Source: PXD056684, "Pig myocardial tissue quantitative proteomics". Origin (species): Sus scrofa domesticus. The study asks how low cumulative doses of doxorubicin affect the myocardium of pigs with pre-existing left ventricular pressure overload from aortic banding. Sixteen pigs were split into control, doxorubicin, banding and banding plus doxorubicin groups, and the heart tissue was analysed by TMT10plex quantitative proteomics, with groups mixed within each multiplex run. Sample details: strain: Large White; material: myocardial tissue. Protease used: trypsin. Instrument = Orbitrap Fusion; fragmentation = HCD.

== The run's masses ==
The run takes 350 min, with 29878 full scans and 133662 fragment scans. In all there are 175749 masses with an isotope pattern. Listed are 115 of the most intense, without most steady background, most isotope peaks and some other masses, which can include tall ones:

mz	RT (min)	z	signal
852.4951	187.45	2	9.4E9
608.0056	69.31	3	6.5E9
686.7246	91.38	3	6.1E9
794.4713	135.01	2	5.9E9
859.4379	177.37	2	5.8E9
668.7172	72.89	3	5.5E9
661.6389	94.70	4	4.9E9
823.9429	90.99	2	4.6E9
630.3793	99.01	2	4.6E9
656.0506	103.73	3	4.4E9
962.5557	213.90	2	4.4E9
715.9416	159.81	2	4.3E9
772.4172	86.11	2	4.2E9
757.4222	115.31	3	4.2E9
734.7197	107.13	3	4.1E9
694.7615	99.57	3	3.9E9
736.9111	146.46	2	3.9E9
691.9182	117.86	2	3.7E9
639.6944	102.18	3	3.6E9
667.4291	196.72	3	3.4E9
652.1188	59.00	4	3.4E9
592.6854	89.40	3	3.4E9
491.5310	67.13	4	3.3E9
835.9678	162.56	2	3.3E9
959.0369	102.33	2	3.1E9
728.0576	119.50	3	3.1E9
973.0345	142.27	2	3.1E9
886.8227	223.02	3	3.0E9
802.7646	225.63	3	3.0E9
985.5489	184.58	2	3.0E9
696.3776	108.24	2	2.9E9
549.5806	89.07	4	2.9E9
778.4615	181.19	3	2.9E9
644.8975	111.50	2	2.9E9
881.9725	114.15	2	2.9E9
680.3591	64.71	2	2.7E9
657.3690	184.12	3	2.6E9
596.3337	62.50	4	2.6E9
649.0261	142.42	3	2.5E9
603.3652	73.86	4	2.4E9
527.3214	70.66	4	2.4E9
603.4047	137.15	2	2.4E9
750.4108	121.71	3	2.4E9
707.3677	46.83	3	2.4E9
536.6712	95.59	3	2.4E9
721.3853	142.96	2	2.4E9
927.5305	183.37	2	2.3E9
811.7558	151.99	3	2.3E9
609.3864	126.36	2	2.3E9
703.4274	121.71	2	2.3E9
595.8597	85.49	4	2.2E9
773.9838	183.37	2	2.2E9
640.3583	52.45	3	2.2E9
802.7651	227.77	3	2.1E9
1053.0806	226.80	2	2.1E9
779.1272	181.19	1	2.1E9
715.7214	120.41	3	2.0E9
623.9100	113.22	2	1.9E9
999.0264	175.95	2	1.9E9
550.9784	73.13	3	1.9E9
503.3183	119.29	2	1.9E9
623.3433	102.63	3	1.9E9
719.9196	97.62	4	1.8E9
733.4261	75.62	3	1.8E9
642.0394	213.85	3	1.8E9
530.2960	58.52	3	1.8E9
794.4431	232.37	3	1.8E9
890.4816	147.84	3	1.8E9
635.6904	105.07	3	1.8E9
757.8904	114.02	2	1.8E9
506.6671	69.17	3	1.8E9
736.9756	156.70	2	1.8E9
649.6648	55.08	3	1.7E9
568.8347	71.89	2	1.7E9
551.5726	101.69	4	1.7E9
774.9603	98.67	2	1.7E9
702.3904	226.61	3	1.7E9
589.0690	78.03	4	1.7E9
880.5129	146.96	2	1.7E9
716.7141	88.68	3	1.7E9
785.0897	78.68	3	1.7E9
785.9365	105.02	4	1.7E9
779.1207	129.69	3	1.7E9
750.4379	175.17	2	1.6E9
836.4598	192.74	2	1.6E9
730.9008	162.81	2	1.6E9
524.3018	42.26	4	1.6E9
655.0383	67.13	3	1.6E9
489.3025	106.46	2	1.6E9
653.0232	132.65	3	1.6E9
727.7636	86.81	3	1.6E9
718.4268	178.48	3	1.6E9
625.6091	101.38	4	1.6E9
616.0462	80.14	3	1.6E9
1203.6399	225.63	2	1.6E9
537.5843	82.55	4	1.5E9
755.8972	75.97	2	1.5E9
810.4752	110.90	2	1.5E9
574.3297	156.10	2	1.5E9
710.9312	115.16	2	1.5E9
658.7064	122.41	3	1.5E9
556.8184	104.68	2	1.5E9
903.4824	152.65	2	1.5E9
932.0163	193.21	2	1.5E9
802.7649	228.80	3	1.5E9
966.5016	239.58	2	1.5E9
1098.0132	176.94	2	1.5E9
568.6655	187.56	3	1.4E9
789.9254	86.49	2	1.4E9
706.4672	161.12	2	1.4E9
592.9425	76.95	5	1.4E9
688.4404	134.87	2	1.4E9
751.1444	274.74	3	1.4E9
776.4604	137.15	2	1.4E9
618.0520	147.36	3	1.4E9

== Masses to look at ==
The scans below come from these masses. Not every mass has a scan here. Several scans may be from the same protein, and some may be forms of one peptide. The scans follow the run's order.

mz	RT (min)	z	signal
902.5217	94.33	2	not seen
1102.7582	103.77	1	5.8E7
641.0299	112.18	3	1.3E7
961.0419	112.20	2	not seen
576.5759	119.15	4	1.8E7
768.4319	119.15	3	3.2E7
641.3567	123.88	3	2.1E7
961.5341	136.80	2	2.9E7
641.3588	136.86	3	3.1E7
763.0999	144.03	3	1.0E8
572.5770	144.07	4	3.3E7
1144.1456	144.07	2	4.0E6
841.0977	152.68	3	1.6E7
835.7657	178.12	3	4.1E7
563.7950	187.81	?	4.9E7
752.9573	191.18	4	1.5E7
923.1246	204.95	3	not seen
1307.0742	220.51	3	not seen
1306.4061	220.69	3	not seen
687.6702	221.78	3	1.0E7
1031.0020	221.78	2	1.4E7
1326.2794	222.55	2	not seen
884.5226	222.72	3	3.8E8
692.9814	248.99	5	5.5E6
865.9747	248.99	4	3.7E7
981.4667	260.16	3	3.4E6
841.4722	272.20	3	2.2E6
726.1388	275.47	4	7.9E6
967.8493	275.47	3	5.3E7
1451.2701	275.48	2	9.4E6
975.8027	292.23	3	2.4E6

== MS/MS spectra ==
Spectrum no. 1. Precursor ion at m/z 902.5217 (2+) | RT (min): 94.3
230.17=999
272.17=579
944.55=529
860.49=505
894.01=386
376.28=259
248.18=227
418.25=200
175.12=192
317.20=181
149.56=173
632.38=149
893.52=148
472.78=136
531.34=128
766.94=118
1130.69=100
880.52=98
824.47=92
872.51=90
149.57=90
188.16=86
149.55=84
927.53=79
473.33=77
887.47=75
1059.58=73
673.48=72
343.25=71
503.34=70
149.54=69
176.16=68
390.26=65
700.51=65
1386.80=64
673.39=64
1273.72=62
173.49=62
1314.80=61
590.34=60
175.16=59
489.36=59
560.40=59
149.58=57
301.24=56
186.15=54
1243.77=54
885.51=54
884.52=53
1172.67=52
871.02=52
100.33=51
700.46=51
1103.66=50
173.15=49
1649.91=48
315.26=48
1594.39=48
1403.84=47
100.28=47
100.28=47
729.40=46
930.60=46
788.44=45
Match: (tmt)-STITLDWK(tmt)EPR
Confidence in the match: high
Not ruled out: none
Fragment annotation:
| m/z | ion |
|---|---|
| 175.12 | y1 |
| 230.17 | tag ion |
| 272.17 | y2 |
| 317.20 | b1 |
| 390.26 | a2 |
| 418.25 | b2 |
| 472.78 | y5^2+ |
| 503.34 | a3 |
| 531.34 | b3 |
| 632.38 | b4 |
| 673.39 | int WK(tmt)E |
| 766.94 | b9^2+ |
| 860.49 | b6 |
| 893.52 | prec-18^2+ |
| 894.01 | prec-17^2+ |
| 927.53 | y5-17 |
| 944.55 | y5 |
| 1059.58 | y6 |
| 1172.67 | y7 |
| 1273.72 | y8 |
| 1386.80 | y9 |
| 1403.84 | b8 |

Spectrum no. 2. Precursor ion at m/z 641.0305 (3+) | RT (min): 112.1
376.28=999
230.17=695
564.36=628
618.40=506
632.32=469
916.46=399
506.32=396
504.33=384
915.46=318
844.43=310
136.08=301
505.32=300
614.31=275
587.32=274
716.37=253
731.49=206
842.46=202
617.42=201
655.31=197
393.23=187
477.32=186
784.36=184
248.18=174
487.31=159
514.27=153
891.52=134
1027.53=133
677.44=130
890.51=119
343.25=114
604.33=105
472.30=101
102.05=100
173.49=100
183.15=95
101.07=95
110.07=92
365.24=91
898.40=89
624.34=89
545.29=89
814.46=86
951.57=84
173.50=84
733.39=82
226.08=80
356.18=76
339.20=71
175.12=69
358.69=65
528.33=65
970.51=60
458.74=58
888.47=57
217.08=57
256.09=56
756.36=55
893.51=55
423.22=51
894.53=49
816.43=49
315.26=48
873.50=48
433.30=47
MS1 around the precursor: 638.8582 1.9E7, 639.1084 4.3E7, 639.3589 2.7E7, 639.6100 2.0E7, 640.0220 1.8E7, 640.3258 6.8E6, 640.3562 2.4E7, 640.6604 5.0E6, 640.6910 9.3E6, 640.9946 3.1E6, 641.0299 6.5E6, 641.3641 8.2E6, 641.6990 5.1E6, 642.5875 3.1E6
Match: (tmt)-SNGGSPIQGYIIEK(tmt)
Confidence in the match: high
Not ruled out: none
Fragment annotation:
| m/z | ion |
|---|---|
| 101.07 | imm Q |
| 102.05 | imm E |
| 136.08 | imm Y |
| 230.17 | tag ion |
| 339.20 | int PIQ |
| 376.28 | y1 |
| 487.31 | y2-18 |
| 505.32 | y2 |
| 545.29 | b4 |
| 604.33 | a5 |
| 614.31 | b5-18 |
| 618.40 | y3 |
| 632.32 | b5 |
| 731.49 | y4 |
| 814.46 | a7 |
| 842.46 | b7 |
| 951.57 | y6 |
| 970.51 | b8 |
| 1027.53 | b9 |

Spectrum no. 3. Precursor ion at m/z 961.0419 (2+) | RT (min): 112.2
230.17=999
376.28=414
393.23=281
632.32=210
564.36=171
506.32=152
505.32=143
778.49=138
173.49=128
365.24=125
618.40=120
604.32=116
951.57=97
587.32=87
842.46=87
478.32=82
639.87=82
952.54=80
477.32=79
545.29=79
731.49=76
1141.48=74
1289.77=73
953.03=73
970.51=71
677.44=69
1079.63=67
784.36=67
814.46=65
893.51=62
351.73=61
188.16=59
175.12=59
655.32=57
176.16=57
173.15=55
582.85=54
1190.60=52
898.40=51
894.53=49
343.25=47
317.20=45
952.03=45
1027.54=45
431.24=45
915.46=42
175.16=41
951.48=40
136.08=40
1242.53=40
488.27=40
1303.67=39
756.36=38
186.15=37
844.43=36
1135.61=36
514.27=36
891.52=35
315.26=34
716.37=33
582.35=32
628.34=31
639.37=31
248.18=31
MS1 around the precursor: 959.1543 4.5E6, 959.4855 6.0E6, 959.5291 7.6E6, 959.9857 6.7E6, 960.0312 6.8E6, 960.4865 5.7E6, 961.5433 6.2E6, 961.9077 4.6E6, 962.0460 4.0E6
Same neutral mass as scan 2, at another charge and at about the same time. The peaks in common include that scan's b7, b8, b9, y1, y2, y3, y4 and y6.
Match: (tmt)-SNGGSPIQGYIIEK(tmt)
Confidence in the match: high
Not ruled out: none
Fragment annotation:
| m/z | ion |
|---|---|
| 136.08 | imm Y |
| 230.17 | tag ion |
| 317.20 | b1 |
| 376.28 | y1 |
| 431.24 | b2 |
| 488.27 | b3 |
| 505.32 | y2 |
| 545.29 | b4 |
| 604.32 | a5 |
| 618.40 | y3 |
| 632.32 | b5 |
| 731.49 | y4 |
| 814.46 | a7 |
| 842.46 | b7 |
| 951.57 | y6 |
| 952.03 | prec-18^2+ |
| 952.54 | prec-18^2+ iso1 |
| 970.51 | b8 |
| 1027.54 | b9 |
| 1079.63 | y7 |
| 1190.60 | b10 |
| 1289.77 | y9 |

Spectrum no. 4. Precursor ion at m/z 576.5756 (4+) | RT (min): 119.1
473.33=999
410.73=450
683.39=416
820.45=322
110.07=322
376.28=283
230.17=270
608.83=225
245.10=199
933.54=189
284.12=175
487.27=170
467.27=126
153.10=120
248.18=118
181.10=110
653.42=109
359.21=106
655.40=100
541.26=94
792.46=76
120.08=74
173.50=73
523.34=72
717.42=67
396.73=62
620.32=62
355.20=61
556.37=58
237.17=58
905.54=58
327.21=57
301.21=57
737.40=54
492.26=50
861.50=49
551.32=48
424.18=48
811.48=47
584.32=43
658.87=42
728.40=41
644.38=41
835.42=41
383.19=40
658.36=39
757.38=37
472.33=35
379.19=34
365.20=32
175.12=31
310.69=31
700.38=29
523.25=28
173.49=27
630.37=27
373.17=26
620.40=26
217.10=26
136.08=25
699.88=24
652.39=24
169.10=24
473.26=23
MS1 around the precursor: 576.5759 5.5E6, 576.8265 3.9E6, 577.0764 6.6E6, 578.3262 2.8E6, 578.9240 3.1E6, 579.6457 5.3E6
Match: (tmt)-AGEPVHIPADVTGLPM(ox)PK(tmt)
Confidence in the match: high
Not ruled out: none
Fragment annotation:
| m/z | ion |
|---|---|
| 110.07 | imm H |
| 169.10 | int PA |
| 217.10 | int PM(ox)-28 |
| 230.17 | tag ion |
| 237.17 | y2^2+ |
| 245.10 | int PM(ox) |
| 284.12 | int GEP |
| 301.21 | b1 |
| 310.69 | y3^2+ |
| 327.21 | y4-64^2+ |
| 359.21 | y4^2+ |
| 373.17 | int DVTG |
| 376.28 | y1 |
| 383.19 | int GEPV |
| 410.73 | b6^2+ |
| 467.27 | b7^2+ |
| 473.33 | y2 |
| 487.27 | b3 |
| 541.26 | int PADVTG |
| 551.32 | b9^2+ |
| 556.37 | y3-64 |
| 584.32 | b4 |
| 608.83 | b10^2+ |
| 653.42 | y4-64 |
| 655.40 | a5 |
| 658.36 | b11^2+ |
| 658.87 | b11^2+ iso1 |
| 683.39 | b5 |
| 699.88 | b12-18^2+ |
| 700.38 | y4-17 |
| 717.42 | y4 |
| 728.40 | b13-18^2+ |
| 737.40 | b13^2+ |
| 792.46 | a6 |
| 820.45 | b6 |
| 905.54 | a7 |
| 933.54 | b7 |

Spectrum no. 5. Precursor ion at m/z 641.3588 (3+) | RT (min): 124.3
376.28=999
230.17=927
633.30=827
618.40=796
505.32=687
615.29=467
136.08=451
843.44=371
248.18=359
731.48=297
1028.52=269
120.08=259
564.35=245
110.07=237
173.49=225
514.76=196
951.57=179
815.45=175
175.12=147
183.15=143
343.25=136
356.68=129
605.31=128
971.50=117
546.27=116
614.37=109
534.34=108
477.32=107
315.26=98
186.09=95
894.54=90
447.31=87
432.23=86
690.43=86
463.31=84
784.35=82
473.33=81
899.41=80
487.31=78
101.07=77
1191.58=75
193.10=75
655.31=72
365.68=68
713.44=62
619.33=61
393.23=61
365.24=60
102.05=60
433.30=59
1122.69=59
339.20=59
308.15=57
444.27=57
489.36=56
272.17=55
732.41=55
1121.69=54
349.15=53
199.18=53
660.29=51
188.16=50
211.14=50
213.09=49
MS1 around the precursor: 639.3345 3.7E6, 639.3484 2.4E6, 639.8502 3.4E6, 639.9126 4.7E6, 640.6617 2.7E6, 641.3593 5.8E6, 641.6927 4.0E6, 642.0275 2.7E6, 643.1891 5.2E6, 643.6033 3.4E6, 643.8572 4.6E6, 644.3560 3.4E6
Relative to scan 2, the neutral mass is about 0.98 Da heavier. Shared peaks include that scan's y1, y2, y3, y4 and y6. Shifted by that mass: scan 2's b4 to 546.27, b5 to 633.30, b7 to 843.44, b8 to 971.50, b9 to 1028.52.
Match: (tmt)-SN(deam)GGSPIQGYIIEK(tmt)
Confidence in the match: high
Not ruled out: none
Fragment annotation:
| m/z | ion |
|---|---|
| 101.07 | imm Q |
| 102.05 | imm E |
| 136.08 | imm Y |
| 183.15 | int PI-28 |
| 186.09 | int QG |
| 211.14 | int PI |
| 230.17 | tag ion |
| 339.20 | int PIQ |
| 349.15 | int QGY |
| 376.28 | y1 |
| 432.23 | b2 |
| 487.31 | y2-18 |
| 505.32 | y2 |
| 546.27 | b4 |
| 605.31 | a5 |
| 615.29 | b5-18 |
| 618.40 | y3 |
| 633.30 | b5 |
| 731.48 | y4 |
| 815.45 | a7 |
| 843.44 | b7 |
| 894.54 | y5 |
| 951.57 | y6 |
| 971.50 | b8 |
| 1028.52 | b9 |
| 1191.58 | b10 |

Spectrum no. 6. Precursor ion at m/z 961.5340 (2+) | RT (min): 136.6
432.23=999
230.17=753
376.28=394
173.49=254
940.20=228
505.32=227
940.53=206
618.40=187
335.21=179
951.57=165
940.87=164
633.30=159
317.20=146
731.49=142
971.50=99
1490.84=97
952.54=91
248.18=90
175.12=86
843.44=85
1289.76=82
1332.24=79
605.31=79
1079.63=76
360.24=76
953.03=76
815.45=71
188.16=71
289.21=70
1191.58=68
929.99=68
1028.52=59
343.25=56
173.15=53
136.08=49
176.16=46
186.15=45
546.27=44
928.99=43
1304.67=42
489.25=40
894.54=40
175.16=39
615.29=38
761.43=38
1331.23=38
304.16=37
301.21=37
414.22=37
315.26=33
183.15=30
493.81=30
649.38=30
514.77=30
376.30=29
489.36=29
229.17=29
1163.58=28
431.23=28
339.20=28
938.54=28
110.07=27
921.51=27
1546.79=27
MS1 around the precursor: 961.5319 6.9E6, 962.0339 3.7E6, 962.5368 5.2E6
Same neutral mass as scan 5, in a different charge state, but 12 min later. Shared peaks include that scan's b9, b10, y1, y2, y3, y4, y5 and y6.
Match: (tmt)-SN(deam)GGSPIQGYIIEK(tmt)
Confidence in the match: high
Not ruled out: none
Fragment annotation:
| m/z | ion |
|---|---|
| 136.08 | imm Y |
| 230.17 | tag ion |
| 289.21 | a1 |
| 317.20 | b1 |
| 339.20 | int PIQ |
| 376.28 | y1 |
| 414.22 | b2-18 |
| 432.23 | b2 |
| 489.25 | b3 |
| 505.32 | y2 |
| 546.27 | b4 |
| 605.31 | a5 |
| 615.29 | b5-18 |
| 618.40 | y3 |
| 633.30 | b5 |
| 731.49 | y4 |
| 815.45 | a7 |
| 843.44 | b7 |
| 894.54 | y5 |
| 951.57 | y6 |
| 953.03 | prec-17^2+ |
| 971.50 | b8 |
| 1028.52 | b9 |
| 1079.63 | y7 |
| 1163.58 | a10 |
| 1191.58 | b10 |
| 1289.76 | y9 |
| 1304.67 | b11 |
| 1490.84 | y12 |
| 1546.79 | b13 |

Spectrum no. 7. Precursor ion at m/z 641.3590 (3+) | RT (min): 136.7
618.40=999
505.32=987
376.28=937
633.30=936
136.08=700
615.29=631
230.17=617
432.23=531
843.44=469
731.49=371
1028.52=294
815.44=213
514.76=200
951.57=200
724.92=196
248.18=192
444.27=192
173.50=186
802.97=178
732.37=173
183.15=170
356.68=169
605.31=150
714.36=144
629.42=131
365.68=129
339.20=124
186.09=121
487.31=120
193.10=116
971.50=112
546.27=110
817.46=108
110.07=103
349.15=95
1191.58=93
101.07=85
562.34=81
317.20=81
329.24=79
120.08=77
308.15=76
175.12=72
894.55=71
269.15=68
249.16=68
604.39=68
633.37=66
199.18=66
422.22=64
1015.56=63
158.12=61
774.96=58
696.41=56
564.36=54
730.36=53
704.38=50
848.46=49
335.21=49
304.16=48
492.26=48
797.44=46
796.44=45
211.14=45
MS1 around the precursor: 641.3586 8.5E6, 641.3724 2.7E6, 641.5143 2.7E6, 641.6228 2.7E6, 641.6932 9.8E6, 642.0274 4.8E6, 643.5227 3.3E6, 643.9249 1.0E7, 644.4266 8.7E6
The same precursor as scan 5, but 12 min later. Recurring here: that scan's b9, b10, y1, y2, y3, y4, y5 and y6.
Match: (tmt)-SN(deam)GGSPIQGYIIEK(tmt)
Confidence in the match: high
Not ruled out: none
Fragment annotation:
| m/z | ion |
|---|---|
| 101.07 | imm Q |
| 136.08 | imm Y |
| 183.15 | int PI-28 |
| 186.09 | int QG |
| 211.14 | int PI |
| 230.17 | tag ion |
| 317.20 | b1 |
| 339.20 | int PIQ |
| 349.15 | int QGY |
| 376.28 | y1 |
| 432.23 | b2 |
| 487.31 | y2-18 |
| 505.32 | y2 |
| 546.27 | b4 |
| 605.31 | a5 |
| 615.29 | b5-18 |
| 618.40 | y3 |
| 633.30 | b5 |
| 730.36 | b6 |
| 731.49 | y4 |
| 815.44 | a7 |
| 843.44 | b7 |
| 894.55 | y5 |
| 951.57 | y6 |
| 971.50 | b8 |
| 1028.52 | b9 |
| 1191.58 | b10 |

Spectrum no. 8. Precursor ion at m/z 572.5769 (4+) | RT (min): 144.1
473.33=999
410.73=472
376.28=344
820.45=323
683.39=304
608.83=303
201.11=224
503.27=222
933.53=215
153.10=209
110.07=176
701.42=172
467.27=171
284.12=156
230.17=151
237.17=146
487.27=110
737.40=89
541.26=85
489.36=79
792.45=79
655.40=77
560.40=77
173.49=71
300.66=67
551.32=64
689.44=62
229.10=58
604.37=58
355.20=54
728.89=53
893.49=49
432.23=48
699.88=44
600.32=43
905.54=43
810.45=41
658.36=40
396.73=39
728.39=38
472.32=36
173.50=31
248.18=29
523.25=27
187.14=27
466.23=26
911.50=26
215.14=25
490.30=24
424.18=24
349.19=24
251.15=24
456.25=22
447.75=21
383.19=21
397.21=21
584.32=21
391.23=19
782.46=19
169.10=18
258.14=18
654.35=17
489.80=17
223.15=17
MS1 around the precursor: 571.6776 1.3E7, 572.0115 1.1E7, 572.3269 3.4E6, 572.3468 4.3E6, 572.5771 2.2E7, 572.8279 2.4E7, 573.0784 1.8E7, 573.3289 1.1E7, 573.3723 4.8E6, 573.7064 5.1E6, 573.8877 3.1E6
Relative to scan 4, the neutral mass is about 15.99 Da lighter. Recurring here: scan 4's b7^2+, b9^2+, b10^2+, b11^2+, b13^2+, y1, y2 and y2^2+. Shifted by that mass: that scan's y4 to 701.42.
Match: (tmt)-AGEPVHIPADVTGLPMPK(tmt)
Confidence in the match: high
Not ruled out: none
Fragment annotation:
| m/z | ion |
|---|---|
| 110.07 | imm H |
| 169.10 | int PA |
| 201.11 | int PM-28 |
| 223.15 | int HI-28 |
| 229.10 | int PM |
| 230.17 | tag ion |
| 237.17 | y2^2+ |
| 251.15 | int HI |
| 258.14 | int VTG |
| 284.12 | int GEP |
| 376.28 | y1 |
| 383.19 | int GEPV |
| 397.21 | int IPAD |
| 410.73 | b6^2+ |
| 467.27 | b7^2+ |
| 473.33 | y2 |
| 487.27 | b3 |
| 541.26 | int PADVTG |
| 551.32 | b9^2+ |
| 584.32 | b4 |
| 604.37 | y3 |
| 608.83 | b10^2+ |
| 655.40 | a5 |
| 658.36 | b11^2+ |
| 683.39 | b5 |
| 699.88 | b12-18^2+ |
| 701.42 | y4 |
| 728.39 | b13-18^2+ |
| 728.89 | b13-18^2+ iso1 |
| 737.40 | b13^2+ |
| 792.45 | a6 |
| 820.45 | b6 |
| 905.54 | a7 |
| 933.53 | b7 |

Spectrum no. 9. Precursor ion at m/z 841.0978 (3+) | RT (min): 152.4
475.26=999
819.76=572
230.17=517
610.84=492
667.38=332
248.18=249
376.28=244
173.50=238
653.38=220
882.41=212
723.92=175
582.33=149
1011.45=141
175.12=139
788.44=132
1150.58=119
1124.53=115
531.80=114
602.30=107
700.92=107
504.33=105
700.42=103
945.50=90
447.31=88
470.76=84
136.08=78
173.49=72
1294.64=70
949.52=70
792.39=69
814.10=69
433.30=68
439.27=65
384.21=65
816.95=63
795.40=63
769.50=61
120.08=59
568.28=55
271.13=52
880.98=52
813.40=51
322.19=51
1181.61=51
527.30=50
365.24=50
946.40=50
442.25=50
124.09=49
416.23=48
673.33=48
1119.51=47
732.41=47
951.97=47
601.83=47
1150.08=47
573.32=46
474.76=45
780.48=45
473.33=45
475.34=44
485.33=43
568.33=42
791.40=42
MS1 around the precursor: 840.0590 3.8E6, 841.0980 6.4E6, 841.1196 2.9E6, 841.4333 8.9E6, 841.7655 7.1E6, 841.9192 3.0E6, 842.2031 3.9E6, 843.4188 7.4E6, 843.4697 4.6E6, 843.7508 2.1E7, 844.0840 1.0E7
Match: (tmt)-SK(tmt)C(cam)DITGLLEGQEYM(ox)FR
Confidence in the match: high
Not ruled out: none
Fragment annotation:
| m/z | ion |
|---|---|
| 120.08 | imm F |
| 136.08 | imm Y |
| 175.12 | y1 |
| 230.17 | tag ion |
| 322.19 | y2 |
| 475.26 | b4^2+ |
| 531.80 | b5^2+ |
| 568.28 | y4-64 |
| 573.32 | b6-18^2+ |
| 582.33 | b6^2+ |
| 601.83 | b7-18^2+ |
| 610.84 | b7^2+ |
| 667.38 | b8^2+ |
| 723.92 | b9^2+ |
| 788.44 | b10^2+ |
| 816.95 | b11^2+ |
| 819.76 | prec-64^3+ |
| 880.98 | b12^2+ |
| 882.41 | y7-64 |
| 945.50 | b13^2+ |
| 946.40 | y7 |
| 949.52 | b4 |
| 1011.45 | y8-64 |
| 1124.53 | y9-64 |
| 1294.64 | y11-64 |

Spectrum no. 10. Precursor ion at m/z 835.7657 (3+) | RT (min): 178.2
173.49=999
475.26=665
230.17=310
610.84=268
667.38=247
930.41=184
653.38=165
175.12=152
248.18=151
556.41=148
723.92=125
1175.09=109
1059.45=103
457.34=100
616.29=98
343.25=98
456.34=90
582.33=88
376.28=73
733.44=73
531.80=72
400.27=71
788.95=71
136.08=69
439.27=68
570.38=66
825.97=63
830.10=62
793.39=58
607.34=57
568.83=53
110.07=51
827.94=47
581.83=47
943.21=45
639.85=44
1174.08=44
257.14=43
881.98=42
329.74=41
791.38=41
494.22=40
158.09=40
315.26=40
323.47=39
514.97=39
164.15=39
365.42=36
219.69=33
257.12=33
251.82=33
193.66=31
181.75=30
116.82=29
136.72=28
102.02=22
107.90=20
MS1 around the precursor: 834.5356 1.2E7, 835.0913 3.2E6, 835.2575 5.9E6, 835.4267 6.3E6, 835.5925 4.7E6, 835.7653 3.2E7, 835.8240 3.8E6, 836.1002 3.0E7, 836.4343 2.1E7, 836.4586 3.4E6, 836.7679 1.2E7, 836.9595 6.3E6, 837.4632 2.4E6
Compared with scan 9, the neutral mass is about 16.00 Da lighter. The peaks in common include scan 9's b4^2+, b5^2+, b6^2+, b7^2+, b8^2+, b9^2+ and y1. Shifted by that mass: that scan's y7 to 930.41.
Match: (tmt)-SK(tmt)C(cam)DITGLLEGQEYMFR
Confidence in the match: high
Not ruled out: none
Fragment annotation:
| m/z | ion |
|---|---|
| 136.08 | imm Y |
| 158.09 | y1-17 |
| 175.12 | y1 |
| 230.17 | tag ion |
| 475.26 | b4^2+ |
| 531.80 | b5^2+ |
| 582.33 | b6^2+ |
| 610.84 | b7^2+ |
| 616.29 | y4 |
| 667.38 | b8^2+ |
| 723.92 | b9^2+ |
| 830.10 | prec-17^3+ |
| 930.41 | y7 |
| 1059.45 | y8 |

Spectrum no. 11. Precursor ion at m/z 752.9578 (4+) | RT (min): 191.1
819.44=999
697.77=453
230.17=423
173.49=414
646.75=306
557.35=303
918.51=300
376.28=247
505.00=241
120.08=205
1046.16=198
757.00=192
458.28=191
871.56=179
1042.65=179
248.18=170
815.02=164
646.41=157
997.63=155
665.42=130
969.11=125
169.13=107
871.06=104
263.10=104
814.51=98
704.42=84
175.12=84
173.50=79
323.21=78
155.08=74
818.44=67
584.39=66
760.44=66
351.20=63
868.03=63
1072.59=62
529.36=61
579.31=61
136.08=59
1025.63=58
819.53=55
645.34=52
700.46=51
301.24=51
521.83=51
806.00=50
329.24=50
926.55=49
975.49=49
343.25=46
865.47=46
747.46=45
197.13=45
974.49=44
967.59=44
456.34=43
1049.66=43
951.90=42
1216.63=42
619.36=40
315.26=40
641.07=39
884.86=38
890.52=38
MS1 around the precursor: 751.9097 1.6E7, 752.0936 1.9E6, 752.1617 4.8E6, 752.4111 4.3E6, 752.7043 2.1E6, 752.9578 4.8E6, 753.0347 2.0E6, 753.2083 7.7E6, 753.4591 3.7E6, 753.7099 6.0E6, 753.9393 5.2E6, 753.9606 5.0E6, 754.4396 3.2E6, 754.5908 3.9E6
Match: (tmt)-VEVFDVPGPVLDLK(tmt)PVVTNRK(tmt)
Confidence in the match: high
Not ruled out: none
Fragment annotation:
| m/z | ion |
|---|---|
| 120.08 | imm F |
| 155.08 | int PG |
| 169.13 | int VP-28 |
| 197.13 | int VP |
| 230.17 | tag ion |
| 263.10 | int FD |
| 301.24 | a1 |
| 329.24 | b1 |
| 351.20 | int VPGP |
| 376.28 | y1 |
| 458.28 | b2 |
| 505.00 | y9^3+ |
| 521.83 | y7^2+ |
| 529.36 | a3 |
| 557.35 | b3 |
| 579.31 | int PGPVLD |
| 646.41 | y3 |
| 665.42 | y14^3+ |
| 697.77 | y15^3+ |
| 700.46 | y8^2+ |
| 704.42 | b4 |
| 747.46 | y4 |
| 757.00 | y9^2+ |
| 806.00 | y10-17^2+ |
| 814.51 | y10^2+ |
| 815.02 | y10^2+ iso1 |
| 819.44 | b5 |
| 871.06 | y11^2+ |
| 871.56 | y11^2+ iso1 |
| 890.52 | a6 |
| 918.51 | b6 |
| 969.11 | y13^2+ |
| 997.63 | y14^2+ |
| 1025.63 | y7-17 |
| 1042.65 | y7 |
| 1046.16 | y15^2+ |
| 1072.59 | b8 |

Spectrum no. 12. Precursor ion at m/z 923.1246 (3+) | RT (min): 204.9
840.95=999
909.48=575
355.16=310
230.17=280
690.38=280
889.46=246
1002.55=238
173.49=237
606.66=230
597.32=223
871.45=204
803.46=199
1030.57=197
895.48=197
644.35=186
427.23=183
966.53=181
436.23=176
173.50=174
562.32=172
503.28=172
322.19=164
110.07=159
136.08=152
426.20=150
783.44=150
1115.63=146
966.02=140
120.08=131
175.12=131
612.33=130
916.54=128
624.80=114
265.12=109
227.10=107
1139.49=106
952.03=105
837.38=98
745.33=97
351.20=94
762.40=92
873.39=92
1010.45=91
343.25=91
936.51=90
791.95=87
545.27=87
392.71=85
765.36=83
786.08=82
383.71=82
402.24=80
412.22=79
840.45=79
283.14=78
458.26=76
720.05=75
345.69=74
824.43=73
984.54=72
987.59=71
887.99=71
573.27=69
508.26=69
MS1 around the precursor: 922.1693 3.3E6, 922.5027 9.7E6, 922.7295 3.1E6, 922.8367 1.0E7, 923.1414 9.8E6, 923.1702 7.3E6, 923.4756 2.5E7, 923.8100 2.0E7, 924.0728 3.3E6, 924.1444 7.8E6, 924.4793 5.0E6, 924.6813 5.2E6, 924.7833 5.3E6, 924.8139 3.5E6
Match: (tmt)-LC(cam)PTTSLLVEGLDEHQMYEFR
Confidence in the match: high
Not ruled out: none
Fragment annotation:
| m/z | ion |
|---|---|
| 110.07 | imm H |
| 120.08 | imm F |
| 136.08 | imm Y |
| 175.12 | y1 |
| 230.17 | tag ion |
| 322.19 | y2 |
| 343.25 | b1 |
| 503.28 | b2 |
| 745.33 | y5 |
| 871.45 | b6-18 |
| 873.39 | y6 |
| 889.46 | b6 |
| 984.54 | b7-18 |
| 1002.55 | b7 |
| 1010.45 | y7 |
| 1115.63 | b8 |
| 1139.49 | y8 |

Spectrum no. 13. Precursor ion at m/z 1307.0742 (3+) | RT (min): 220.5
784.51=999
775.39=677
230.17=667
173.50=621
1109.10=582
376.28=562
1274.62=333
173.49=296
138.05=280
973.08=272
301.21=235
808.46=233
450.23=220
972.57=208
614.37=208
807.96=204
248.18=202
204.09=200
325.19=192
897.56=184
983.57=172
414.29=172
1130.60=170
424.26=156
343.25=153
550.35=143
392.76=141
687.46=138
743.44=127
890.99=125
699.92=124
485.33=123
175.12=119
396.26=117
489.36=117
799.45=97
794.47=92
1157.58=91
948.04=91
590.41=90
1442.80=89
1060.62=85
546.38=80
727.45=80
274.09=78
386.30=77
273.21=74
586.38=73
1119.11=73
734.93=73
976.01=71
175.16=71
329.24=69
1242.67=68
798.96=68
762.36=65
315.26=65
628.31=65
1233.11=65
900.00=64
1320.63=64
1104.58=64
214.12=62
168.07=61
Match: (tmt)-VK(tmt)AVNEIGESEPSLPLNVVIQDDEVPPTIK(tmt) at M+2
Confidence in the match: medium
Not ruled out: (tmt)-VK(tmt)AVNEIGESEPSLPLN(deam)VVIQDDEVPPTIK(tmt) at M+1 (very low)
Fragment annotation (top candidate):
| m/z | ion |
|---|---|
| 230.17 | tag ion |
| 325.19 | int PLN |
| 329.24 | b1 |
| 376.28 | y1 |
| 392.76 | y5^2+ |
| 424.26 | int PLNV |
| 489.36 | y2 |
| 550.35 | b6^2+ |
| 590.41 | y3 |
| 687.46 | y4 |
| 699.92 | b9^2+ |
| 743.44 | b10^2+ |
| 784.51 | y5 |
| 798.96 | b11-18^2+ |
| 799.45 | b11-17^2+ |
| 807.96 | b11^2+ |
| 808.46 | b11^2+ iso1 |
| 890.99 | b13-18^2+ |
| 900.00 | b13^2+ |
| 948.04 | b14-17^2+ |
| 1242.67 | y9 |

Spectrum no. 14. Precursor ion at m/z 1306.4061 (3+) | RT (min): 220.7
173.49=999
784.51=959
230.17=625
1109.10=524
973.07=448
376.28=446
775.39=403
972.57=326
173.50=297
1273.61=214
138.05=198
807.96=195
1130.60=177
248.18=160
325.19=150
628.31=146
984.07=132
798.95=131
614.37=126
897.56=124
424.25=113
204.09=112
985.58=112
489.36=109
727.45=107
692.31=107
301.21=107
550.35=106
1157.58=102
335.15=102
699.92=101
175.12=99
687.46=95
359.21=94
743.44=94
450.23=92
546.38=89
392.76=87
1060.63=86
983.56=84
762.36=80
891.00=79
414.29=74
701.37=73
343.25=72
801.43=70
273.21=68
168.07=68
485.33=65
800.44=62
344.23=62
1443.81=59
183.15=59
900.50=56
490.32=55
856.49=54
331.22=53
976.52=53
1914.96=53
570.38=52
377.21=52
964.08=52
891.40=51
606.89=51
Match: (tmt)-VK(tmt)AVNEIGESEPSLPLNVVIQDDEVPPTIK(tmt)
Confidence in the match: fairly high
Not ruled out: none
Fragment annotation:
| m/z | ion |
|---|---|
| 230.17 | tag ion |
| 325.19 | int PLN |
| 344.23 | y4^2+ |
| 376.28 | y1 |
| 392.76 | y5^2+ |
| 424.25 | int PLNV |
| 489.36 | y2 |
| 550.35 | b6^2+ |
| 606.89 | b7^2+ |
| 687.46 | y4 |
| 699.92 | b9^2+ |
| 743.44 | b10^2+ |
| 784.51 | y5 |
| 798.95 | b11-18^2+ |
| 807.96 | b11^2+ |
| 856.49 | b12^2+ |
| 891.00 | b13-18^2+ |

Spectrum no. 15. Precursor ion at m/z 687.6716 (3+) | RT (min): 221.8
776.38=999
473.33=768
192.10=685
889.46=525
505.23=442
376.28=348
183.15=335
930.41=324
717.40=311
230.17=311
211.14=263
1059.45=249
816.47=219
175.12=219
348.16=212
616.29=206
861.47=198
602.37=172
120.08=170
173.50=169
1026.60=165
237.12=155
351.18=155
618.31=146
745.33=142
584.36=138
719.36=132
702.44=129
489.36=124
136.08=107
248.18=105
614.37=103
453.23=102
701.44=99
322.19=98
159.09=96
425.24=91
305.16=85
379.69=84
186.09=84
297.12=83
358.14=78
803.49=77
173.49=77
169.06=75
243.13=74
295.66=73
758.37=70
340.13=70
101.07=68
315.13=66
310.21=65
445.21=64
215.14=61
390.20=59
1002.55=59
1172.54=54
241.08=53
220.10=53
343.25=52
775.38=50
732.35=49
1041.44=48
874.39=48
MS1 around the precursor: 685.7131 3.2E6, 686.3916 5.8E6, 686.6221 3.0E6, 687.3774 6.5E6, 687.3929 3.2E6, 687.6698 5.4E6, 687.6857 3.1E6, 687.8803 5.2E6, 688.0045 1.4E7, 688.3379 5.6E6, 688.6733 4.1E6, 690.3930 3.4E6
Relative to scan 10, this peptide measures about 444.28 Da lighter. Shared peaks include scan 10's y1, y4, y7 and y8.
Match: (tmt)-C(cam)DITGLLEGQEYMFR
Confidence in the match: high
Not ruled out: none
Fragment annotation:
| m/z | ion |
|---|---|
| 101.07 | imm Q |
| 120.08 | imm F |
| 136.08 | imm Y |
| 175.12 | y1 |
| 230.17 | tag ion |
| 297.12 | int EGQ-18 |
| 305.16 | y2-17 |
| 315.13 | int EGQ |
| 322.19 | y2 |
| 390.20 | b1 |
| 453.23 | y3 |
| 505.23 | b2 |
| 616.29 | y4 |
| 618.31 | b3 |
| 719.36 | b4 |
| 745.33 | y5 |
| 758.37 | b5-18 |
| 776.38 | b5 |
| 861.47 | a6 |
| 889.46 | b6 |
| 930.41 | y7 |
| 1002.55 | b7 |
| 1041.44 | y8-18 |
| 1059.45 | y8 |
| 1172.54 | y9 |

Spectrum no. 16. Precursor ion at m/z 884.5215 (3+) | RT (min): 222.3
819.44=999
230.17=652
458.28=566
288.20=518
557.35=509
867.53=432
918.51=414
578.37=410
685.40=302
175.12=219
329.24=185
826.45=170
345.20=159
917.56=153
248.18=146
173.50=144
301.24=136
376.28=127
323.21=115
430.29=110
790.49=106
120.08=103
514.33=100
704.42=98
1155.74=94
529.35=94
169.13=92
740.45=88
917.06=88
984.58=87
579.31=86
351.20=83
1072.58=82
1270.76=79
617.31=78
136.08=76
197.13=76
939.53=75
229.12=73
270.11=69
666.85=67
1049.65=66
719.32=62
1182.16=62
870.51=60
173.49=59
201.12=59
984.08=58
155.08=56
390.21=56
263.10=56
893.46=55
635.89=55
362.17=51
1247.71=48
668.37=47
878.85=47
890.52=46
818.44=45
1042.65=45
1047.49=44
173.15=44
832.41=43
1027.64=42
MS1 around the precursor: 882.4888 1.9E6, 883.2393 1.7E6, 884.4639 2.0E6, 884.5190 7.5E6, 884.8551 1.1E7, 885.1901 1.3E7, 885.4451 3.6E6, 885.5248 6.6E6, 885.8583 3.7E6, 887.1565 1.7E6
Compared with scan 11, the neutral mass is about 357.26 Da lighter. Shared peaks include scan 11's b1, b2, b3, b4, b5, b6 and b8. Moved by the same mass, divided by the ion's charge: scan 11's y4 to 390.21 (y3 here), y7 to 685.40 (y6 here), y9^2+ to 578.37 (y8^2+ here), y10^2+ to 635.89 (y9^2+ here), y13^2+ to 790.49 (y12^2+ here).
Match: (tmt)-VEVFDVPGPVLDLK(tmt)PVVTNR
Confidence in the match: high
Not ruled out: none
Fragment annotation:
| m/z | ion |
|---|---|
| 120.08 | imm F |
| 155.08 | int PG |
| 169.13 | int VP-28 |
| 175.12 | y1 |
| 197.13 | int VP |
| 201.12 | int VT |
| 229.12 | int EV |
| 230.17 | tag ion |
| 263.10 | int FD |
| 301.24 | a1 |
| 329.24 | b1 |
| 351.20 | int VPGP |
| 362.17 | int VFD |
| 390.21 | y3 |
| 430.29 | a2 |
| 458.28 | b2 |
| 529.35 | a3 |
| 557.35 | b3 |
| 578.37 | y8^2+ |
| 579.31 | int PGPVLD |
| 635.89 | y9^2+ |
| 668.37 | y6-17 |
| 685.40 | y6 |
| 704.42 | b4 |
| 790.49 | y12^2+ |
| 819.44 | b5 |
| 867.53 | y14^2+ |
| 878.85 | prec-17^3+ |
| 890.52 | a6 |
| 917.06 | y15^2+ |
| 917.56 | y15^2+ iso1 |
| 918.51 | b6 |
| 984.08 | b14^2+ |
| 984.58 | b14^2+ iso1 |
| 1042.65 | y7 |
| 1072.58 | b8 |
| 1155.74 | y8 |
| 1270.76 | y9 |

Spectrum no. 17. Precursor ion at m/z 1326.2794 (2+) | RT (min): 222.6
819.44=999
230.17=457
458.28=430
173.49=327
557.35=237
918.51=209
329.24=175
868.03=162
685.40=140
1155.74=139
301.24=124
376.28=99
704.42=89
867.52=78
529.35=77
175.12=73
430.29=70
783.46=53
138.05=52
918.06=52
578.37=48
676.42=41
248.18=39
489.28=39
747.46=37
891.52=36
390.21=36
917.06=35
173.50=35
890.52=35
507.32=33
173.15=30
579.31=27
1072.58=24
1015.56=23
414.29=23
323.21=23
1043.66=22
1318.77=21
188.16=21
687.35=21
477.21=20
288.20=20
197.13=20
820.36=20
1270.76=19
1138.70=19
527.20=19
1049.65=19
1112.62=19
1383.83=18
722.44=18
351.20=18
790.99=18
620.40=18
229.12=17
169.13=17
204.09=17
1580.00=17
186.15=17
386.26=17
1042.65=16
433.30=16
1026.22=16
The same neutral mass as scan 16, in a different charge state and at about the same time. The peaks in common include that scan's y1, y3, y6, y7, y8, y9, y14^2+ and y15^2+.
Match: (tmt)-VEVFDVPGPVLDLK(tmt)PVVTNR
Confidence in the match: high
Not ruled out: none
Fragment annotation:
| m/z | ion |
|---|---|
| 169.13 | int VP-28 |
| 175.12 | y1 |
| 197.13 | int VP |
| 229.12 | int EV |
| 230.17 | tag ion |
| 301.24 | a1 |
| 329.24 | b1 |
| 351.20 | int VPGP |
| 390.21 | y3 |
| 430.29 | a2 |
| 458.28 | b2 |
| 489.28 | y4 |
| 529.35 | a3 |
| 557.35 | b3 |
| 579.31 | int PGPVLD |
| 676.42 | a4 |
| 685.40 | y6 |
| 704.42 | b4 |
| 819.44 | b5 |
| 867.52 | y14^2+ |
| 890.52 | a6 |
| 891.52 | a6 iso1 |
| 917.06 | y15^2+ |
| 918.51 | b6 |
| 1015.56 | b7 |
| 1042.65 | y7 |
| 1043.66 | y7 iso1 |
| 1072.58 | b8 |
| 1138.70 | y8-17 |
| 1155.74 | y8 |
| 1270.76 | y9 |

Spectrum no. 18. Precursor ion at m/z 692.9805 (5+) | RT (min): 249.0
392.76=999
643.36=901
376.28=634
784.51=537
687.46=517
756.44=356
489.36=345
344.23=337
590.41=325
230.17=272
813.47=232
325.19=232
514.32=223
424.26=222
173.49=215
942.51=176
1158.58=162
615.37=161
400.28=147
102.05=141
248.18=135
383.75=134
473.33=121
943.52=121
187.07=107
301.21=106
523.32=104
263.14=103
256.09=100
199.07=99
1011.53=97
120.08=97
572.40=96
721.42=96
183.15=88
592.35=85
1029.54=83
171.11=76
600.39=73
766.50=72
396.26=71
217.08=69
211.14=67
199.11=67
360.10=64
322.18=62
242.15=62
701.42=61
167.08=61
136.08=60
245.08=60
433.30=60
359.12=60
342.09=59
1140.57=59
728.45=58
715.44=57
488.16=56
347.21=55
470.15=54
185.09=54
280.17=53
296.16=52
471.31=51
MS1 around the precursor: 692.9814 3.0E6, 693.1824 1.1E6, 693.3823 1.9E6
Against scan 14, the neutral mass is about 456.33 Da lighter. The peaks in common include that scan's y1, y2, y4, y4^2+, y5 and y5^2+.
Match: (tmt)-AVNEIGESEPSLPLNVVIQDDEVPPTIK(tmt)
Confidence in the match: high
Not ruled out: none
Fragment annotation:
| m/z | ion |
|---|---|
| 102.05 | imm E |
| 167.08 | int PS-18 |
| 171.11 | int IG |
| 183.15 | int LP-28 |
| 185.09 | int PS |
| 187.07 | int GE |
| 199.07 | int ES-18 |
| 199.11 | int PT |
| 211.14 | int LP |
| 217.08 | int ES |
| 230.17 | tag ion |
| 242.15 | int IQ |
| 245.08 | int DE |
| 296.16 | int PPT |
| 301.21 | b1 |
| 325.19 | int PLN |
| 342.09 | int DDE-18 |
| 344.23 | y4^2+ |
| 359.12 | int QDD |
| 360.10 | int DDE |
| 376.28 | y1 |
| 383.75 | y5-18^2+ |
| 392.76 | y5^2+ |
| 400.28 | b2 |
| 424.26 | int PLNV |
| 488.16 | int QDDE |
| 489.36 | y2 |
| 514.32 | b3 |
| 523.32 | int PLNVV |
| 572.40 | y3-18 |
| 590.41 | y3 |
| 615.37 | a4 |
| 643.36 | b4 |
| 687.46 | y4 |
| 728.45 | a5 |
| 756.44 | b5 |
| 766.50 | y5-18 |
| 784.51 | y5 |
| 813.47 | b6 |
| 942.51 | b7 |
| 1011.53 | b8-18 |
| 1029.54 | b8 |
| 1140.57 | b9-18 |
| 1158.58 | b9 |

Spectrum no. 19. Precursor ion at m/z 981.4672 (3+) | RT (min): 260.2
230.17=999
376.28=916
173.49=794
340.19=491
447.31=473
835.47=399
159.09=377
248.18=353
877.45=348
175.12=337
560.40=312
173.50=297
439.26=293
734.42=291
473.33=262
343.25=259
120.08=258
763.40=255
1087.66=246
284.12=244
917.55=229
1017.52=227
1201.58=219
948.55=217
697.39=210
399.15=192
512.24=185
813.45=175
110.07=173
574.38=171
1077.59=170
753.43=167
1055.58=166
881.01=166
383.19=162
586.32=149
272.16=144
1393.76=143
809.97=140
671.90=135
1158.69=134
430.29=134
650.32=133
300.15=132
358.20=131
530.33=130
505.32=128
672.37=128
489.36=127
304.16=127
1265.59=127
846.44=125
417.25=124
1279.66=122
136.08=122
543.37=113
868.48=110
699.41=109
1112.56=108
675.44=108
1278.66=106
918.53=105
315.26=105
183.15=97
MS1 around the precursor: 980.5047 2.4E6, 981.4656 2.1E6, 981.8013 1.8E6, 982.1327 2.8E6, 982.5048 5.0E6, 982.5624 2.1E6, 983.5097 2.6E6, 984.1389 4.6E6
Match: (tmt)-M(ox)C(cam)LLNWSDPADDGGSEITGFIIER at M+1
Confidence in the match: high
Not ruled out: none
Fragment annotation:
| m/z | ion |
|---|---|
| 120.08 | imm F |
| 159.09 | imm W |
| 175.12 | y1 |
| 230.17 | tag ion |
| 272.16 | int ITG |
| 284.12 | int DPA |
| 304.16 | y2 |
| 399.15 | int DPAD |
| 417.25 | y3 |
| 530.33 | y4 |
| 586.32 | b3-64 |
| 650.32 | b3 |
| 699.41 | b4-64 |
| 734.42 | y6 |
| 763.40 | b4 |
| 813.45 | b5-64 |
| 835.47 | y7 |
| 877.45 | b5 |
| 948.55 | y8 |
| 1077.59 | y9 |
| 1201.58 | b8-64 |
| 1265.59 | b8 |
| 1278.66 | y12 |
| 1279.66 | y12 iso1 |

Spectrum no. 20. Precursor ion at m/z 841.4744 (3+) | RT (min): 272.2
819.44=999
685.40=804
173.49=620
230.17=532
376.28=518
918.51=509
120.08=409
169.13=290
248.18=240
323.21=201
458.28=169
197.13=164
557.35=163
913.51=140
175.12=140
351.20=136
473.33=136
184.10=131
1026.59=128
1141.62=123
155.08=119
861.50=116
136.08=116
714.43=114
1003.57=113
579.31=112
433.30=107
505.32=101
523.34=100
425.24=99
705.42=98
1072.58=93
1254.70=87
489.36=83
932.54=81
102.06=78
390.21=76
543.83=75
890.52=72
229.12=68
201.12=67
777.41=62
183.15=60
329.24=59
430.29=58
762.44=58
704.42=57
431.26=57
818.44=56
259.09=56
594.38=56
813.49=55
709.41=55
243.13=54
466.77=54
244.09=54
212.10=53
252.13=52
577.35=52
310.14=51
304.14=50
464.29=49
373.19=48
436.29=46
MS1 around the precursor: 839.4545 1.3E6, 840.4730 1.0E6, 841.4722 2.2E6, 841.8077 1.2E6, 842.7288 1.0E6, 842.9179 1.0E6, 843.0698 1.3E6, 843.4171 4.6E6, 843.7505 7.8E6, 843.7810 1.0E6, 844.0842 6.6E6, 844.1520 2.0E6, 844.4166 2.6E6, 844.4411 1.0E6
Relative to scan 16, the neutral mass is about 129.14 Da lighter. Shared peaks include scan 16's b3, b4, b5, b6, b8, y1, y3 and y6. Shifted by that mass: that scan's y7 to 913.51, y8 to 1026.59, y9 to 1141.62.
Match: (tmt)-VEVFDVPGPVLDLK(succ)PVVTNR
Confidence in the match: fairly high
Not ruled out: none
Fragment annotation:
| m/z | ion |
|---|---|
| 102.06 | imm E |
| 120.08 | imm F |
| 155.08 | int PG |
| 169.13 | int VP-28 |
| 175.12 | y1 |
| 197.13 | int VP |
| 201.12 | int VT |
| 229.12 | int EV |
| 230.17 | tag ion |
| 252.13 | int PGP |
| 329.24 | b1 |
| 351.20 | int VPGP |
| 373.19 | y3-17 |
| 390.21 | y3 |
| 425.24 | int K(succ)PV |
| 430.29 | a2 |
| 458.28 | b2 |
| 464.29 | int PGPVL |
| 557.35 | b3 |
| 579.31 | int PGPVLD |
| 685.40 | y6 |
| 704.42 | b4 |
| 819.44 | b5 |
| 890.52 | a6 |
| 913.51 | y7 |
| 918.51 | b6 |
| 1026.59 | y8 |
| 1072.58 | b8 |
| 1141.62 | y9 |
| 1254.70 | y10 |

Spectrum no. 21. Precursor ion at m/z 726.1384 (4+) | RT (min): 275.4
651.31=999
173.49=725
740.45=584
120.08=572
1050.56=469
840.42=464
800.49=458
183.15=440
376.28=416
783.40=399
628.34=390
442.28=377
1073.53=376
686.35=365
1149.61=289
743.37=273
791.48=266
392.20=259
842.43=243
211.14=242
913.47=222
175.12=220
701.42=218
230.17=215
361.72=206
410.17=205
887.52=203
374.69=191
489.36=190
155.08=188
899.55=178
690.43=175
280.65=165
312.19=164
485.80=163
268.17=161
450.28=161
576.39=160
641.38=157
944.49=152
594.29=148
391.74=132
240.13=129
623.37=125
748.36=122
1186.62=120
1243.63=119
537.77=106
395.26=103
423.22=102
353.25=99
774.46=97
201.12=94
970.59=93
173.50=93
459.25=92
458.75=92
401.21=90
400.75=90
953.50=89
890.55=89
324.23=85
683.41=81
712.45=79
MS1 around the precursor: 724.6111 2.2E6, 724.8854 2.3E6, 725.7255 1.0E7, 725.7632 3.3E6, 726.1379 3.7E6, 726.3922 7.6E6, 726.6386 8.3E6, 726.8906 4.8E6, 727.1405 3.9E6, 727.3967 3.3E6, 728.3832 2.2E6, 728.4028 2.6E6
Match: (tmt)-FGC(cam)GPPVEIGPILAVDPLGPPTSPER
Confidence in the match: high
Not ruled out: none
Fragment annotation:
| m/z | ion |
|---|---|
| 120.08 | imm F |
| 175.12 | y1 |
| 230.17 | tag ion |
| 268.17 | int IGP |
| 324.23 | int PIL |
| 392.20 | y7^2+ |
| 395.26 | int PILA |
| 401.21 | y3 |
| 594.29 | b3 |
| 651.31 | b4 |
| 686.35 | y6 |
| 748.36 | b5 |
| 783.40 | y7 |
| 840.42 | y8 |
| 944.49 | b7 |
| 953.50 | y9 |
| 1050.56 | y10 |
| 1073.53 | b8 |
| 1186.62 | b9 |
| 1243.63 | b10 |

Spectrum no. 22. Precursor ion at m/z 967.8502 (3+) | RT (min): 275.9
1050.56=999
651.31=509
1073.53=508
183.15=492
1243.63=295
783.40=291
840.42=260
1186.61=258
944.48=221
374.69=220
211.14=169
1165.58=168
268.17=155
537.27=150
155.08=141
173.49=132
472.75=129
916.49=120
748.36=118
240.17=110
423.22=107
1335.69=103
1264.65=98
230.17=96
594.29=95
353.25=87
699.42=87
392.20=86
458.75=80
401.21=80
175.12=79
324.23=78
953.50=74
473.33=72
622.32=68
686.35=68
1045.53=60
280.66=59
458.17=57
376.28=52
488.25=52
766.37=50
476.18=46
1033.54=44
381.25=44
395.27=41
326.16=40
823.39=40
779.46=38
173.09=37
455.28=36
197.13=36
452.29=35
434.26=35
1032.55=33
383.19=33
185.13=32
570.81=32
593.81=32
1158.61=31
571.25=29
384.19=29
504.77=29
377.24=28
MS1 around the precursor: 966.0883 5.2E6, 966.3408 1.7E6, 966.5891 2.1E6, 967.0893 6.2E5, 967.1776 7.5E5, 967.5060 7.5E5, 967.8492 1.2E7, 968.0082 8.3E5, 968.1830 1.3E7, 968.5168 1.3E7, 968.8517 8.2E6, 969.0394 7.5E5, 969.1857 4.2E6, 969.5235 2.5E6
Same neutral mass as scan 21, at another charge and at about the same time. The peaks in common include scan 21's y1, y3, y6, y7, y7^2+, y8, y9 and y10.
Match: (tmt)-FGC(cam)GPPVEIGPILAVDPLGPPTSPER
Confidence in the match: high
Not ruled out: none
Fragment annotation:
| m/z | ion |
|---|---|
| 155.08 | int GP |
| 175.12 | y1 |
| 183.15 | int PI-28 |
| 185.13 | int LA |
| 197.13 | int PV |
| 211.14 | int PI |
| 230.17 | tag ion |
| 268.17 | int IGP |
| 324.23 | int PIL |
| 377.24 | b1 |
| 381.25 | int IGPI |
| 383.19 | int AVDP |
| 384.19 | y3-17 |
| 392.20 | y7^2+ |
| 395.27 | int PILA |
| 401.21 | y3 |
| 434.26 | b2 |
| 488.25 | y4 |
| 594.29 | b3 |
| 651.31 | b4 |
| 686.35 | y6 |
| 748.36 | b5 |
| 766.37 | y7-17 |
| 783.40 | y7 |
| 823.39 | y8-17 |
| 840.42 | y8 |
| 916.49 | a7 |
| 944.48 | b7 |
| 953.50 | y9 |
| 1032.55 | y10-18 |
| 1033.54 | y10-17 |
| 1045.53 | a8 |
| 1050.56 | y10 |
| 1073.53 | b8 |
| 1158.61 | a9 |
| 1165.58 | y11 |
| 1186.61 | b9 |
| 1243.63 | b10 |
| 1264.65 | y12 |
| 1335.69 | y13 |

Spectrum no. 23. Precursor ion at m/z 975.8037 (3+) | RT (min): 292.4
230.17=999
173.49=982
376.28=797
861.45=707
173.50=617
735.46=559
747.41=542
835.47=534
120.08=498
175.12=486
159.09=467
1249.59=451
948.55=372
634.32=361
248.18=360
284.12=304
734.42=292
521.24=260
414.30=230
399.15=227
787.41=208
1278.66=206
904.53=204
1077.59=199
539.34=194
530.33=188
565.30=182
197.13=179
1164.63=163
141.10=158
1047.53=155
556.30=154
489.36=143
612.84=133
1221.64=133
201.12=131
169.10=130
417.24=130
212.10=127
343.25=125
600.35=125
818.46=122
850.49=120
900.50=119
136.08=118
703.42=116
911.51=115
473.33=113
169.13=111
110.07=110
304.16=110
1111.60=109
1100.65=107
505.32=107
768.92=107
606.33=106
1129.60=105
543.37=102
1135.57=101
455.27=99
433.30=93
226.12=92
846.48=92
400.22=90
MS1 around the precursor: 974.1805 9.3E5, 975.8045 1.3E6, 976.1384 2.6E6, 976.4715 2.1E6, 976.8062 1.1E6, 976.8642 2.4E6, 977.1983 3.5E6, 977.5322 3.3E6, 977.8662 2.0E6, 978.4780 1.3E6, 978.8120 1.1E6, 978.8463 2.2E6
Match: (tmt)-MC(cam)LLNWSDPADDGGSEITGFIIER
Confidence in the match: high
Not ruled out: none
Fragment annotation:
| m/z | ion |
|---|---|
| 120.08 | imm F |
| 141.10 | int PA-28 |
| 159.09 | imm W |
| 169.10 | int PA |
| 175.12 | y1 |
| 230.17 | tag ion |
| 284.12 | int DPA |
| 304.16 | y2 |
| 399.15 | int DPAD |
| 400.22 | y3-17 |
| 417.24 | y3 |
| 521.24 | b2 |
| 530.33 | y4 |
| 606.33 | a3 |
| 634.32 | b3 |
| 734.42 | y6 |
| 747.41 | b4 |
| 835.47 | y7 |
| 861.45 | b5 |
| 948.55 | y8 |
| 1047.53 | b6 |
| 1077.59 | y9 |
| 1164.63 | y10 |
| 1221.64 | y11 |
| 1249.59 | b8 |
| 1278.66 | y12 |

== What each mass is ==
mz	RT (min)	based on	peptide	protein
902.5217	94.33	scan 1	(tmt)-STITLDWK(tmt)EPR	Titin (A0A8D1CN76)
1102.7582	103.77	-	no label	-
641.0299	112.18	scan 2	(tmt)-SNGGSPIQGYIIEK(tmt)	Titin (A0A8D1CN76)
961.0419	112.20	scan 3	(tmt)-SNGGSPIQGYIIEK(tmt)	Titin (A0A8D1CN76)
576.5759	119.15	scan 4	(tmt)-AGEPVHIPADVTGLPM(ox)PK(tmt)	Titin (A0A8D1CN76)
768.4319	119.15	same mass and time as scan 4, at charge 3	(tmt)-AGEPVHIPADVTGLPM(ox)PK(tmt)	Titin (A0A8D1CN76)
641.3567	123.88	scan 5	(tmt)-SN(deam)GGSPIQGYIIEK(tmt)	Titin (A0A8D1CN76)
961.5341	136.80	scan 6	(tmt)-SN(deam)GGSPIQGYIIEK(tmt)	Titin (A0A8D1CN76)
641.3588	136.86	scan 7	(tmt)-SN(deam)GGSPIQGYIIEK(tmt)	Titin (A0A8D1CN76)
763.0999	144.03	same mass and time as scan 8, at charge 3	(tmt)-AGEPVHIPADVTGLPMPK(tmt)	Titin (A0A8D1CN76)
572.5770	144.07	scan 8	(tmt)-AGEPVHIPADVTGLPMPK(tmt)	Titin (A0A8D1CN76)
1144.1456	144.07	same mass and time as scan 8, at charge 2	(tmt)-AGEPVHIPADVTGLPMPK(tmt)	Titin (A0A8D1CN76)
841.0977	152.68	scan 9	(tmt)-SK(tmt)C(cam)DITGLLEGQEYM(ox)FR	Titin (A0A8D1CN76)
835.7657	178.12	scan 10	(tmt)-SK(tmt)C(cam)DITGLLEGQEYMFR	Titin (A0A8D1CN76)
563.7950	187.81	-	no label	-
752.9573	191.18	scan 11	(tmt)-VEVFDVPGPVLDLK(tmt)PVVTNRK(tmt)	Titin (A0A8D1CN76)
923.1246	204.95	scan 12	(tmt)-LC(cam)PTTSLLVEGLDEHQMYEFR	Titin (A0A8D1CN76)
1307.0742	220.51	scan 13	(tmt)-VK(tmt)AVNEIGESEPSLPLNVVIQDDEVPPTIK(tmt) at M+2 (uncertain)	Titin (A0A8D1CN76)
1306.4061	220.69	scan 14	(tmt)-VK(tmt)AVNEIGESEPSLPLNVVIQDDEVPPTIK(tmt)	Titin (A0A8D1CN76)
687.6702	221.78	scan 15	(tmt)-C(cam)DITGLLEGQEYMFR	Titin (A0A8D1CN76)
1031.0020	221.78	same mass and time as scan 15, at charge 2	(tmt)-C(cam)DITGLLEGQEYMFR	Titin (A0A8D1CN76)
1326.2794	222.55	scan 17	(tmt)-VEVFDVPGPVLDLK(tmt)PVVTNR	Titin (A0A8D1CN76)
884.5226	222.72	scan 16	(tmt)-VEVFDVPGPVLDLK(tmt)PVVTNR	Titin (A0A8D1CN76)
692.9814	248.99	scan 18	(tmt)-AVNEIGESEPSLPLNVVIQDDEVPPTIK(tmt)	Titin (A0A8D1CN76)
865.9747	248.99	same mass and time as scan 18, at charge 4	(tmt)-AVNEIGESEPSLPLNVVIQDDEVPPTIK(tmt)	Titin (A0A8D1CN76)
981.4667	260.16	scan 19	(tmt)-M(ox)C(cam)LLNWSDPADDGGSEITGFIIER at M+1	Titin (A0A8D1CN76)
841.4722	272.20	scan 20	(tmt)-VEVFDVPGPVLDLK(succ)PVVTNR	Titin (A0A8D1CN76)
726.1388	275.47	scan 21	(tmt)-FGC(cam)GPPVEIGPILAVDPLGPPTSPER	Titin (A0A8D1CN76)
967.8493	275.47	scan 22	(tmt)-FGC(cam)GPPVEIGPILAVDPLGPPTSPER	Titin (A0A8D1CN76)
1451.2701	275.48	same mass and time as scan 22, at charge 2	(tmt)-FGC(cam)GPPVEIGPILAVDPLGPPTSPER	Titin (A0A8D1CN76)
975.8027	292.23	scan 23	(tmt)-MC(cam)LLNWSDPADDGGSEITGFIIER	Titin (A0A8D1CN76)

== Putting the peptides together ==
- Scans 1, 2, 3, 4, 5, 6, 7, 8, 9, 10, 11, 12, 13, 14, 15, 16, 17, 18, 19, 20, 21, 22 and 23: 12 peptides of Titin (A0A8D1CN76). These scans cover residues 8788-8832, 8849-8865, 8872-8897, 8906-8930, 8945-8995 and 9009-9026 of its 27023 residues.